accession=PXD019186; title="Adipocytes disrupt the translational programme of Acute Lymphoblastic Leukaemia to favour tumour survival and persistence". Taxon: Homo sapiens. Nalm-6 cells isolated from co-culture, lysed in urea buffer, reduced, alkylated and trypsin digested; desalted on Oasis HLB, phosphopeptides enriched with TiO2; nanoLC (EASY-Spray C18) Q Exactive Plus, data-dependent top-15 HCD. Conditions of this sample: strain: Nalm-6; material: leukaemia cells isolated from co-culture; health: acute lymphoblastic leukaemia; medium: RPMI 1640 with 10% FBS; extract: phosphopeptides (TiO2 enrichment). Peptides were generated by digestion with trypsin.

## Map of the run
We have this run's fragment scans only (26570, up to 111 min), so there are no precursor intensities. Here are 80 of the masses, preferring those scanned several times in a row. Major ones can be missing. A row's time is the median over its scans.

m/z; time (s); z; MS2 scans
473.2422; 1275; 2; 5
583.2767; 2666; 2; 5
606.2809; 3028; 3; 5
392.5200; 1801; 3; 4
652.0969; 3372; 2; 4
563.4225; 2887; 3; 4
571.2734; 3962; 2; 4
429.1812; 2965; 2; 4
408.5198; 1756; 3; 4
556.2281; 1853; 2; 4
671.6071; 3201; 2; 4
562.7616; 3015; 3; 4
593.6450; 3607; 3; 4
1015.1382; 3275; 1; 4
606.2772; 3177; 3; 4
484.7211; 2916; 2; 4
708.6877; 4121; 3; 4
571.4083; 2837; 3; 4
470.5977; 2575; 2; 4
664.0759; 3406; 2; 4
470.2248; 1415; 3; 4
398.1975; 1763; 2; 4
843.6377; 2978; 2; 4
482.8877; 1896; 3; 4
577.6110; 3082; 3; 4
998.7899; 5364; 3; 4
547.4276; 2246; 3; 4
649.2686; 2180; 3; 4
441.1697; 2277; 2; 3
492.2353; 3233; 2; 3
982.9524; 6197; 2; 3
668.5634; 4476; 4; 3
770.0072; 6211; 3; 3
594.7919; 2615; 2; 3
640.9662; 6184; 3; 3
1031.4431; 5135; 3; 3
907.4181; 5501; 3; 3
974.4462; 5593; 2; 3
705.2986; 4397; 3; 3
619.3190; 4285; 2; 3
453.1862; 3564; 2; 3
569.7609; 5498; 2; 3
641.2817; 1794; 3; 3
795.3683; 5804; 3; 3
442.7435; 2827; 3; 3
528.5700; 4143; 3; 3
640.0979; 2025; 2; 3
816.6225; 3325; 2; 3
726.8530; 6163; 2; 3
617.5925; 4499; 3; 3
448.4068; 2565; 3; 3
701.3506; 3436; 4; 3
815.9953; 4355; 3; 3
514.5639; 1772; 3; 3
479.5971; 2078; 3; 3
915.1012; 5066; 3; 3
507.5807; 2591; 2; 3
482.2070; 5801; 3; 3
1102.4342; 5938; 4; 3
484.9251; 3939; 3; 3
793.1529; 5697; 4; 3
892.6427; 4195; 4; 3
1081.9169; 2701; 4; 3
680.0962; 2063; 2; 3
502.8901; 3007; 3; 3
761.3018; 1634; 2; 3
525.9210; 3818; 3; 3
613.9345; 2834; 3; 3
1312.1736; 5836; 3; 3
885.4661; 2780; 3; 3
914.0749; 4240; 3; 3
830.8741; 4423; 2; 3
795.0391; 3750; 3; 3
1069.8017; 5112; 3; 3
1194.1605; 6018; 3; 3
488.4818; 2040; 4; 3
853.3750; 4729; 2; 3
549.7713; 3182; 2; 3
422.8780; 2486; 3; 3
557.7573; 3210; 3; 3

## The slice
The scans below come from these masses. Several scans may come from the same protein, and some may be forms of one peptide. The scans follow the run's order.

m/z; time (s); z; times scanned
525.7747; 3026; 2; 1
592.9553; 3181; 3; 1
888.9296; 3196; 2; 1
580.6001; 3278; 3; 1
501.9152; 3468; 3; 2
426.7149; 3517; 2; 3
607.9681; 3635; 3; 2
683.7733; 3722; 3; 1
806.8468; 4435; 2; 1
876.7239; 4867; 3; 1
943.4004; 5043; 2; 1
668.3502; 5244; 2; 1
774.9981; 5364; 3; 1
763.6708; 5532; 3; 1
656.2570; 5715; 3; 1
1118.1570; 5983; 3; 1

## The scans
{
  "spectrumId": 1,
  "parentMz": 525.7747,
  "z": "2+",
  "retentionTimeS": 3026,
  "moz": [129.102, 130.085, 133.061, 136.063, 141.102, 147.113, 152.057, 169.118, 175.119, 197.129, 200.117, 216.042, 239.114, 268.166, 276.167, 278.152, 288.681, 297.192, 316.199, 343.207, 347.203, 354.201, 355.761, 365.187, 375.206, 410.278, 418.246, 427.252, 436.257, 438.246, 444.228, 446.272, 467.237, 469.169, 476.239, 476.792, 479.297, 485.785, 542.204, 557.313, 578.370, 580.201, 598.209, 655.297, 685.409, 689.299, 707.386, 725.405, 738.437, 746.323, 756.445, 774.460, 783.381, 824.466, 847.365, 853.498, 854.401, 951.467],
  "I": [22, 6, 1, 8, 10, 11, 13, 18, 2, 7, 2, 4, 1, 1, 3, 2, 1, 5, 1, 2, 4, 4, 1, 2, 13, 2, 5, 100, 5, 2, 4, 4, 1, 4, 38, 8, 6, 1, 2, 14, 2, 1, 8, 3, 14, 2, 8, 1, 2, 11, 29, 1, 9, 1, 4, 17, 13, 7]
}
Peak labels: 427.252 (y8-H3PO4++) | 476.239 (y8++) | 756.445 (y7-H3PO4) | 129.102 (y1-H2O) | 853.498 (y8-H3PO4) | 557.313 (y5-H3PO4) | 685.409 (y6-H3PO4) | 375.206 (y3) | 147.113 (y1) | 783.381 (y6) | 476.792 (p-H3PO4++) | 951.467 (y8) | 197.129 (b2) | 130.085 (y1-NH3) | 297.192 (int. PAK) | 444.228 (y4-H3PO4) | 655.297 (y5) | 542.204 (y4) | 578.370 (b6-H3PO4) | 410.278 (int. PAKL) | 343.207 (y6-H3PO4++) | 278.152 (y2) | 268.166 (b3) | 467.237 (y8-H2O++)
Leading candidate: VPAKLS(ph)PMK 99%

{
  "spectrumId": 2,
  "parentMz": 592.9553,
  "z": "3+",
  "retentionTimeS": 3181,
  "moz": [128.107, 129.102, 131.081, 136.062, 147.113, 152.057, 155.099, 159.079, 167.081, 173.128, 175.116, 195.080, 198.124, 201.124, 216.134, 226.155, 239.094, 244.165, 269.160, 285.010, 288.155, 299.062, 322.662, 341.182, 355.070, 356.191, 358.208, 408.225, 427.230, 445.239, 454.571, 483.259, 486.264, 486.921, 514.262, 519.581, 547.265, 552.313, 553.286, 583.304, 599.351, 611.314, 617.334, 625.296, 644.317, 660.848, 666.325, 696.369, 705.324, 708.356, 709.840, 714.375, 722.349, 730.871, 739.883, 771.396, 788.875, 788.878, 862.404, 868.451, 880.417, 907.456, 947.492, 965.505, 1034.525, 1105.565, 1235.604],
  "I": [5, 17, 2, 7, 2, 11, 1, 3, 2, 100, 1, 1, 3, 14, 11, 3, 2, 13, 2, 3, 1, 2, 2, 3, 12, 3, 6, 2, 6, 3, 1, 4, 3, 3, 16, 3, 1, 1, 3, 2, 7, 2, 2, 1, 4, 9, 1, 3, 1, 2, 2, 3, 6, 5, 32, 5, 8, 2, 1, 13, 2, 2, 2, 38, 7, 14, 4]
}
Peak labels: 173.128 (a2) | 965.505 (y9) | 739.883 (y15-H3PO4++) | 129.102 (y1-H2O) | 201.124 (b2) | 1105.565 (y11-H3PO4) | 868.451 (y8) | 244.165 (y2) | 216.134 (int. SK) | 660.848 (y13-H3PO4++) | 788.875 (y15++) | 599.351 (y5) | 1034.525 (y10-H3PO4) | 358.208 (y3) | 771.396 (y7) | 483.259 (y9++) | 356.191 (int. LQN) | 341.182 (b4-H2O) | 696.369 (y6-H2O) | 553.286 (y11-H3PO4++) | 226.155 (y2-H2O) | 714.375 (y6) | 486.264 (y4) | 198.124 (int. SK-H2O) | 617.334 (y12-H3PO4++) | 147.113 (y1) | 947.492 (y9-H2O) | 709.840 (y13++) | 288.155 (b3) | 625.296 (int. PGDLQN) | 666.325 (y12++)
Leading candidate: SISASKAS(ph)PPGDLQNPK 99%

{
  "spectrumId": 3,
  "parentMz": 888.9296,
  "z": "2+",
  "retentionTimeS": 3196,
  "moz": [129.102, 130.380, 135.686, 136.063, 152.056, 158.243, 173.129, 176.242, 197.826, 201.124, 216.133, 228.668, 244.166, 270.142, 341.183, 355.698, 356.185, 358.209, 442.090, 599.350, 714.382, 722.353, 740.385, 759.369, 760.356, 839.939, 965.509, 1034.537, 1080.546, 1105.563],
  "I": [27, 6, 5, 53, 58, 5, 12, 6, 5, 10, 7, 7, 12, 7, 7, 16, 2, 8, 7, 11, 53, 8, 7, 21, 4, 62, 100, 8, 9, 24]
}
The same neutral mass as scan 2, at another charge and at about the same time. Recurring here: scan 2's b2, y2, y3, y5, y6 and y9.
Peak labels: 965.509 (y9) | 839.939 (p-H3PO4++) | 714.382 (y6) | 129.102 (y1-H2O) | 1105.563 (y11-H3PO4) | 244.166 (y2) | 173.129 (a2) | 599.350 (y5) | 201.124 (b2) | 358.209 (y3) | 1034.537 (y10-H3PO4) | 341.183 (b4-H2O) | 270.142 (b3-H2O) | 216.133 (int. SK)
Leading candidate: SISASKAS(ph)PPGDLQNPK 95%

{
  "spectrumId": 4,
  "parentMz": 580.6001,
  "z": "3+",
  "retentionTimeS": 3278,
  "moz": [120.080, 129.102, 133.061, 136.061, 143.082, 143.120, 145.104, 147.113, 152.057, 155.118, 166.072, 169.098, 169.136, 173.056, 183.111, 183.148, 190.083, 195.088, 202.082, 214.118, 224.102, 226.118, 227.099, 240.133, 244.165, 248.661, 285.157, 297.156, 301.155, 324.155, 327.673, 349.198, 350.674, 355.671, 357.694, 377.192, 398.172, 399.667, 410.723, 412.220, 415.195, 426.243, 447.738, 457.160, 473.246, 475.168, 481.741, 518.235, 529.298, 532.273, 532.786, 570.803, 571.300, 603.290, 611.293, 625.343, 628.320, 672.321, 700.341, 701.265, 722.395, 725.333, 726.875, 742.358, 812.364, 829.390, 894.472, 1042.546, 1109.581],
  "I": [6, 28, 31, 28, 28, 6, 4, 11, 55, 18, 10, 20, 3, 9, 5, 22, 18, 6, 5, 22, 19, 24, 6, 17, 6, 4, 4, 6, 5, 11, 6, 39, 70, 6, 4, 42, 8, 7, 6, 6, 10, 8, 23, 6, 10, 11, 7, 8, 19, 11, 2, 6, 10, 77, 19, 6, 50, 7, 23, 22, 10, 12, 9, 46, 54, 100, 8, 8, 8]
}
Peak labels: 829.390 (y8) | 603.290 (b6-H3PO4) | 350.674 (b7-H3PO4++) | 812.364 (y8-NH3) | 628.320 (y6) | 742.358 (y7) | 377.192 (b4-H3PO4) | 133.061 (y1) | 226.118 (int. PQ) | 700.341 (b7-H3PO4) | 701.265 (b6) | 611.293 (y6-NH3) | 190.083 (y2) | 240.133 (b3-H3PO4) | 725.333 (y7-NH3) | 324.155 (int. PEP) | 475.168 (b4) | 415.195 (y4) | 571.300 (y5) | 726.875 (b14-H3PO4++) | 173.056 (y2-NH3) | 398.172 (y4-NH3) | 399.667 (b7++) | 625.343 (int. PLSNGR) | 412.220 (int. PLSN) | 195.088 (int. GH) | 457.160 (b4-H2O) | 202.082 (int. SN) | 183.111 (b2-H3PO4)
Leading candidate: S(ph)LGHPEPLSNGRPQGN 99%

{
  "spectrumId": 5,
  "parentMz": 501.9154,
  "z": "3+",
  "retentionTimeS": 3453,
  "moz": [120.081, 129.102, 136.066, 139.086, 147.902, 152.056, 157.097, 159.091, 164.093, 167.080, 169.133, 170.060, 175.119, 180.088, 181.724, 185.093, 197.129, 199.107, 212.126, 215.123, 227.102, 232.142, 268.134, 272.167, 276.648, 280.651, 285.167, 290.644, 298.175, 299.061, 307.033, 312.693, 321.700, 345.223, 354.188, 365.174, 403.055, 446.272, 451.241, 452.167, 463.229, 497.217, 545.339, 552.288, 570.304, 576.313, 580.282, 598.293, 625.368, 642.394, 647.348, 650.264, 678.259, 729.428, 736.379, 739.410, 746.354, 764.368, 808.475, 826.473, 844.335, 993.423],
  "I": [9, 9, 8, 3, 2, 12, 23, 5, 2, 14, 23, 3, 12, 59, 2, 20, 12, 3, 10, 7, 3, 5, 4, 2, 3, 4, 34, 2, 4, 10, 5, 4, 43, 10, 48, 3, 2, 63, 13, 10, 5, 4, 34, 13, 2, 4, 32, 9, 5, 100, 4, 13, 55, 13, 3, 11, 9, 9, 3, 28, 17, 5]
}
Peak labels: 642.394 (y6) | 446.272 (y4) | 678.259 (b5) | 354.188 (b3-H3PO4) | 321.700 (y6++) | 545.339 (y5) | 285.167 (b2) | 580.282 (b5-H3PO4) | 826.473 (y8) | 169.133 (int. PV-CO) | 157.097 (int. PS-CO) | 185.093 (int. PS) | 844.335 (b7-H2O) | 167.080 (int. PS-H2O) | 451.241 (b4-H3PO4) | 650.264 (a5) | 729.428 (y7) | 175.119 (y1) | 197.129 (int. PV) | 345.223 (y3) | 452.167 (b3) | 764.368 (b7-H3PO4) | 232.142 (y2) | 625.368 (y6-NH3) | 312.693 (y6-H2O++) | 298.175 (int. PVT) | 808.475 (y8-H2O) | 227.102 (int. PE) | 199.107 (int. PE-CO) | 290.644 (b5-H3PO4++)
Leading candidate: RQS(ph)PEPSPVTLGR 99%

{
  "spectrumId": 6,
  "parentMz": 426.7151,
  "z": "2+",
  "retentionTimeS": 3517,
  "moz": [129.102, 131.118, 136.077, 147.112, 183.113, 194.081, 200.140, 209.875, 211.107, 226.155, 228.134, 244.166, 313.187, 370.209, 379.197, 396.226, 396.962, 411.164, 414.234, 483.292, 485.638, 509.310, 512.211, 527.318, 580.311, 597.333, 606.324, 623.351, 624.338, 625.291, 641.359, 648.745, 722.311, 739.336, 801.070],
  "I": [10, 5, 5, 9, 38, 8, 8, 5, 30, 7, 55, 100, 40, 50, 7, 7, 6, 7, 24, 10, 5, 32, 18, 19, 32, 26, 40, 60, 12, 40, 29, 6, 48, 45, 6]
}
Peak labels: 244.166 (y2) | 228.134 (b2) | 722.311 (y6-NH3) | 739.336 (y6) | 625.291 (y5) | 313.187 (y3-H3PO4) | 211.107 (b2-NH3) | 641.359 (y6-H3PO4) | 414.234 (y4-H3PO4) | 527.318 (y5-H3PO4) | 512.211 (y4) | 129.102 (y1-H2O) | 147.112 (y1) | 200.140 (a2) | 226.155 (y2-H2O) | 411.164 (y3)
Leading candidate: LNLTS(ph)PK 99%

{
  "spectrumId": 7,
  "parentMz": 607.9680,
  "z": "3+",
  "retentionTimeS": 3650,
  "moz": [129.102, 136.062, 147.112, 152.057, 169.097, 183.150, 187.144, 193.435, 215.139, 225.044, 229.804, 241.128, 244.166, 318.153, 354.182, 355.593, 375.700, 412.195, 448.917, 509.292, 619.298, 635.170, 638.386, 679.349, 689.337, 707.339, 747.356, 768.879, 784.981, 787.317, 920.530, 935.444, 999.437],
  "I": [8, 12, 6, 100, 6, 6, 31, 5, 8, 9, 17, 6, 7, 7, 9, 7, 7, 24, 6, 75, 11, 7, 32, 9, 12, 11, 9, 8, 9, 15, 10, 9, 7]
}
Peak labels: 509.292 (y10++) | 638.386 (y6) | 412.195 (b4-H3PO4) | 787.317 (b7-H2O) | 707.339 (b7-H3PO4) | 920.530 (y9) | 354.182 (b7-H3PO4++) | 129.102 (y1-H2O) | 999.437 (b9) | 244.166 (y2) | 147.112 (y1)
Leading candidate: RGES(ph)PPTPPGQPPISPK 90%

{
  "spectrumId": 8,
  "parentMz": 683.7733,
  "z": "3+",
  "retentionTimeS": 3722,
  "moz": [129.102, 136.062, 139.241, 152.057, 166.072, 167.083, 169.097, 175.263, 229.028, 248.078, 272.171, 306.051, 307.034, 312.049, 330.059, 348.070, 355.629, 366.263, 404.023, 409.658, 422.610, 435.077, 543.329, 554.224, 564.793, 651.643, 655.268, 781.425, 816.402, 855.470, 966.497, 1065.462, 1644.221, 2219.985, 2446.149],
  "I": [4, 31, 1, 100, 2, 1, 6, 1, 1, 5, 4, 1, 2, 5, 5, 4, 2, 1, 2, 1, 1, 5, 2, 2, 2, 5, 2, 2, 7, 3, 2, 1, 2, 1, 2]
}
Peak labels: none
Leading candidate: not identified

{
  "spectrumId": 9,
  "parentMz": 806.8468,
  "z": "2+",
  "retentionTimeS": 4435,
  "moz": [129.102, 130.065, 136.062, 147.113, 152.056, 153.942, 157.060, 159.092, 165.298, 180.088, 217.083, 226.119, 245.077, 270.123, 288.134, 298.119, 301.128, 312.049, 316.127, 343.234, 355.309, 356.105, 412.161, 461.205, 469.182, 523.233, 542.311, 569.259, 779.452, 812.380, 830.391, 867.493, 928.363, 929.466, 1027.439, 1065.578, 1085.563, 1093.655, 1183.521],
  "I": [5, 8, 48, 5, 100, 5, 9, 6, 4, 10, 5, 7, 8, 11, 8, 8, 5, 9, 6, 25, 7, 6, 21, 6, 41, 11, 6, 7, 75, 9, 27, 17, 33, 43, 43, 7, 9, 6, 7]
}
Peak labels: 1027.439 (y9) | 929.466 (y9-H3PO4) | 469.182 (b4-H2O) | 928.363 (y8) | 830.391 (y8-H3PO4) | 343.234 (y3) | 412.161 (b3-H2O) | 298.119 (b2-H2O) | 288.134 (a2) | 1183.521 (y11) | 159.092 (immonium W) | 316.127 (b2) | 301.128 (int. WN) | 147.113 (y1) | 129.102 (y1-H2O) | 217.083 (int. SE)
Leading candidate: EWNGVVSESDS(ph)PVK 60%; or EWNGVVS(ph)ESDSPVK 15%; or EWNGVVSES(ph)DSPVK 10%

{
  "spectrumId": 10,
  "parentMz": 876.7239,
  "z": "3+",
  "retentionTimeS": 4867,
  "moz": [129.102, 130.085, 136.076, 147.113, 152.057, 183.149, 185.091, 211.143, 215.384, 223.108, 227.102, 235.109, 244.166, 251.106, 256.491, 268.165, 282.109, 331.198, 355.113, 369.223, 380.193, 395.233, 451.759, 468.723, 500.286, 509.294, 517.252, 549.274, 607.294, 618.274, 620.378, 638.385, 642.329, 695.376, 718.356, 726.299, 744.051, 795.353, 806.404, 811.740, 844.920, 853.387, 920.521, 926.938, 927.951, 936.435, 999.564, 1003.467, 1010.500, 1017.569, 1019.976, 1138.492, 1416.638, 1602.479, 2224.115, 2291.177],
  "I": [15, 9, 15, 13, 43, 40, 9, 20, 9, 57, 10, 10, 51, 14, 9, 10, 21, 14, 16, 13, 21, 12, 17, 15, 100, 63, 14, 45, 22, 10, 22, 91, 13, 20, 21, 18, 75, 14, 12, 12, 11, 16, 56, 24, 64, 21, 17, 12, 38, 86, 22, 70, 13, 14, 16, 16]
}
Peak labels: 500.286 (y10-H2O++) | 638.385 (y6) | 1017.569 (y10) | 1138.492 (b11-H3PO4) | 509.294 (y10++) | 920.521 (y9) | 244.166 (y2) | 549.274 (b6-H3PO4) | 183.149 (int. PL-CO) | 620.378 (y6-H2O) | 282.109 (b3-H3PO4) | 380.193 (int. PPGQ) | 211.143 (int. PL) | 999.564 (y10-H2O) | 451.759 (y9-H2O++) | 129.102 (y1-H2O) | 331.198 (y3) | 147.113 (y1) | 618.274 (b12-H3PO4++) | 268.165 (int. PLG) | 185.091 (int. SP) | 130.085 (y1-NH3)
Leading candidate: DS(ph)PLGPC(cam)RGESPPT(ph)PPGQPPISPK 45%; or DSPLGPC(cam)RGES(ph)PPT(ph)PPGQPPISPK 35%

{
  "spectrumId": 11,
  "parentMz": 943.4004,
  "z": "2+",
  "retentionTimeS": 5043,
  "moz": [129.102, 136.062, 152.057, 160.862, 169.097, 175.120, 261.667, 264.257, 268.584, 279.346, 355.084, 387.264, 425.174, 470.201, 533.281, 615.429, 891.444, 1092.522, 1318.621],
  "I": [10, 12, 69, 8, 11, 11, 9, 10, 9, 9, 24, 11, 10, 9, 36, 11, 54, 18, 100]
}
Peak labels: 1318.621 (y11) | 891.444 (y7) | 533.281 (y4) | 1092.522 (y9) | 175.120 (y1) | 470.201 (b5-H3PO4)
Leading candidate: SANNT(ph)PENSPNFPNFR 65%; or S(ph)ANNTPENSPNFPNFR 25%

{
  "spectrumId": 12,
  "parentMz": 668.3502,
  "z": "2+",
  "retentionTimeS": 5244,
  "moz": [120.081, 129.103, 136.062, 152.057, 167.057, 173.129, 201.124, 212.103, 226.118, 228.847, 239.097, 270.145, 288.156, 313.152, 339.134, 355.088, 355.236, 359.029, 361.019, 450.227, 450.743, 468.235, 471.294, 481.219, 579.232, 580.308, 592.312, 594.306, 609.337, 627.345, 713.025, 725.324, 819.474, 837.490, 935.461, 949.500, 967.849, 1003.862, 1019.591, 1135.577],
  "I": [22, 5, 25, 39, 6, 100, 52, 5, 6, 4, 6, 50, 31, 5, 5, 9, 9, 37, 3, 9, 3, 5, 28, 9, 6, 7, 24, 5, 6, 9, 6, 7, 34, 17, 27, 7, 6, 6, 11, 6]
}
Peak labels: 173.129 (a2) | 201.124 (b2) | 270.145 (b3-H2O) | 288.156 (b3) | 471.294 (y4) | 935.461 (y8) | 837.490 (y8-H3PO4) | 627.345 (y6-H3PO4) | 725.324 (y6) | 1135.577 (y10) | 468.235 (y8++) | 129.103 (y1-H2O) | 212.103 (int. PN)
Leading candidate: TVSLPLSS(ph)PNIK 65%; or TVSLPLS(ph)SPNIK 25%

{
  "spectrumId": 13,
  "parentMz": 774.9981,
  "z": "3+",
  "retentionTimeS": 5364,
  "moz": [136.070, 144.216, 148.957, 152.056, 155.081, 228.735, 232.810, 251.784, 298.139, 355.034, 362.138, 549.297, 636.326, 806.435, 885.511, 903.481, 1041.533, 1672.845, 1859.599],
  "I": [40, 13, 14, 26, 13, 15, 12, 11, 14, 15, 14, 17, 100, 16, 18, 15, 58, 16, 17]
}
Peak labels: 636.326 (y6) | 549.297 (y5) | 806.435 (y8) | 903.481 (y9) | 362.138 (b3-H2O) | 298.139 (int. PAE)
Leading candidate: YSEWTSPAEDSS(ph)PGISLSSSR 25%; or YSEWTS(ph)PAEDSSPGISLSSSR 20%; or YSEWTSPAEDS(ph)SPGISLSSSR 5%; or YS(ph)EWTSPAEDSSPGISLSSSR 5%

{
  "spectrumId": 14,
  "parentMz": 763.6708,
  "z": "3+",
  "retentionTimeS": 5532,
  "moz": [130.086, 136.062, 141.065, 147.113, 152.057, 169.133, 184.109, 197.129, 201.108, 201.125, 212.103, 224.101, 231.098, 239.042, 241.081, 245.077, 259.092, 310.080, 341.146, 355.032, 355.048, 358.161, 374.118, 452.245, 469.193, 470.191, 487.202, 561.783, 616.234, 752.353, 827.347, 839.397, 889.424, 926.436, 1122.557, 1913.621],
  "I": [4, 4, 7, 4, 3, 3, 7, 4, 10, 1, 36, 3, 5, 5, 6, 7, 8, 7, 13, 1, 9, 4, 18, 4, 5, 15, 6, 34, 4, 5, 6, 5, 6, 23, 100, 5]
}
Peak labels: 1122.557 (y10) | 212.103 (b3-H3PO4) | 561.783 (y10++) | 926.436 (y8) | 374.118 (int. DEE) | 470.191 (b5-H3PO4) | 341.146 (b4-H3PO4) | 259.092 (int. EE) | 245.077 (int. DE) | 141.065 (b2-H3PO4) | 310.080 (b3) | 487.202 (int. EELD) | 241.081 (int. EE-H2O) | 827.347 (b8-H3PO4) | 839.397 (y7) | 239.042 (b2) | 231.098 (int. EE-CO) | 147.113 (y1) | 130.086 (y1-NH3) | 197.129 (int. PV) | 452.245 (y4) | 358.161 (int. ELD) | 169.133 (int. PV-CO)
Leading candidate: S(ph)AAEELDEEIPVSSHYFASK 99%

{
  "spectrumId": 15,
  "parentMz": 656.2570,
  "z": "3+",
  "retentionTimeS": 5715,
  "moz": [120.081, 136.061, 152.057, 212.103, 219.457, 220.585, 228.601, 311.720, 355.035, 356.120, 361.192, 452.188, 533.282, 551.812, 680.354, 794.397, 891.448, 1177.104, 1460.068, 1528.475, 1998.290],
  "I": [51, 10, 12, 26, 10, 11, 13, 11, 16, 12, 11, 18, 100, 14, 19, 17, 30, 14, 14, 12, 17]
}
Peak labels: 533.282 (y4) | 120.081 (immonium F) | 891.448 (y7) | 212.103 (int. PN) | 680.354 (y5) | 794.397 (y6)
Leading candidate: SANNT(ph)PENS(ph)PNFPNFR at M+1 50%; or S(ph)ANNTPENS(ph)PNFPNFR at M+1 20%; or S(ph)ANNT(ph)PENSPNFPNFR at M+1 15%

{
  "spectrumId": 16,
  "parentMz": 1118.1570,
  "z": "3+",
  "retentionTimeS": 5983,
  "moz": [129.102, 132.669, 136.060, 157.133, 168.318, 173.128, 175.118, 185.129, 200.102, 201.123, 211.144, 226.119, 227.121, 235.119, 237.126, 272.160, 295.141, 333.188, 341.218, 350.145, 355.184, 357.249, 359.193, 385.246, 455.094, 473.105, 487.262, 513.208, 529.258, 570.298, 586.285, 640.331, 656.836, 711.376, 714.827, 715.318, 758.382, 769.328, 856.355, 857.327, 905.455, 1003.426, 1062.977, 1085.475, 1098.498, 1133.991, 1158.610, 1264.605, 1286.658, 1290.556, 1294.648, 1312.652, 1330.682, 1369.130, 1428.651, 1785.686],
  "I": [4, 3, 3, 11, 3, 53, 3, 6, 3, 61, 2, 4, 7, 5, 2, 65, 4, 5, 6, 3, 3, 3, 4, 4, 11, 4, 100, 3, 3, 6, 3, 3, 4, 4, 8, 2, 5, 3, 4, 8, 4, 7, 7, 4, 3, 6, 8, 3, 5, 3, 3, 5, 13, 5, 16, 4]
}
Peak labels: 487.262 (y5) | 272.160 (b3) | 201.123 (b2) | 173.128 (a2) | 1428.651 (y14) | 1330.682 (y14-H3PO4) | 157.133 (int. AI-CO) | 714.827 (y14++) | 1003.426 (y9) | 570.298 (y6-H3PO4) | 185.129 (int. AI) | 758.382 (y8-H3PO4) | 235.119 (int. PH) | 333.188 (y3) | 856.355 (y8) | 905.455 (y9-H3PO4) | 385.246 (b4) | 1098.498 (y10-H2O) | 640.331 (b7-H3PO4) | 357.249 (a4) | 175.118 (y1) | 769.328 (y7) | 513.208 (int. PHDY) | 350.145 (int. PHD) | 200.102 (int. AQ) | 211.144 (int. LP)
Leading candidate: TVAIS(ph)DAAQLPHDYC(cam)TTPGGTLFSTT(ph)PGGTR 65%; or TVAISDAAQLPHDY(ph)C(cam)TTPGGTLFSTT(ph)PGGTR 10%; or TVAISDAAQLPHDYC(cam)TT(ph)PGGTLFSTT(ph)PGGTR 10%

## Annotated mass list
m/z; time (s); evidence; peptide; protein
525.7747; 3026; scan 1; VPAKLS(ph)PMK; NUP214
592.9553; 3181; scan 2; SISASKAS(ph)PPGDLQNPK; DFFA
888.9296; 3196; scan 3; SISASKAS(ph)PPGDLQNPK; DFFA
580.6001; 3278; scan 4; S(ph)LGHPEPLSNGRPQGN; PSEN1
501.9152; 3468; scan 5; RQS(ph)PEPSPVTLGR; BAZ1A
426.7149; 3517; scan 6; LNLTS(ph)PK; ANKHD1 (or a close relative)
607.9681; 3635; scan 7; RGES(ph)PPTPPGQPPISPK; INPP5D
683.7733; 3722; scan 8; unassigned; -
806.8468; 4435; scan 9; EWNGVVSESDS(ph)PVK (site uncertain); LIG1
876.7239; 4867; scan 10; DS(ph)PLGPC(cam)RGESPPT(ph)PPGQPPISPK (site uncertain); INPP5D
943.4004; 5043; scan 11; SANNT(ph)PENSPNFPNFR (site uncertain); BAZ1A
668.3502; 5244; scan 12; TVSLPLSS(ph)PNIK (site uncertain); ANKHD1 (or a close relative)
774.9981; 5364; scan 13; YSEWTSPAEDSS(ph)PGISLSSSR (only a guess); BLM, if the peptide is right
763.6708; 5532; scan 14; S(ph)AAEELDEEIPVSSHYFASK; BLM
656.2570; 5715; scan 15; SANNT(ph)PENS(ph)PNFPNFR at M+1 (site uncertain); BAZ1A
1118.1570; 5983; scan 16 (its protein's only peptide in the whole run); TVAIS(ph)DAAQLPHDYC(cam)TTPGGTLFSTT(ph)PGGTR (site uncertain); EIF4EBP2 (rests on one peptide)

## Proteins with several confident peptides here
- Scans 5, 11 and 15: 2 peptides of Bromodomain adjacent to zinc finger domain protein 1A (BAZ1A, Q9NRL2). These scans cover residues 1363-1378 and 1411-1423 of its 1556 residues.
- Scans 6 and 12: 2 peptides of Isoform 6 of Ankyrin repeat and KH domain-containing protein 1 (ANKHD1, Q8IWZ3-6). These scans cover residues 1663-1681 of its 2617 residues. Each could also come from a close relative.
- Scans 7 and 10: 2 peptides of Phosphatidylinositol 3,4,5-trisphosphate 5-phosphatase 1 (INPP5D, Q92835). These scans cover residues 950-973 of its 1189 residues.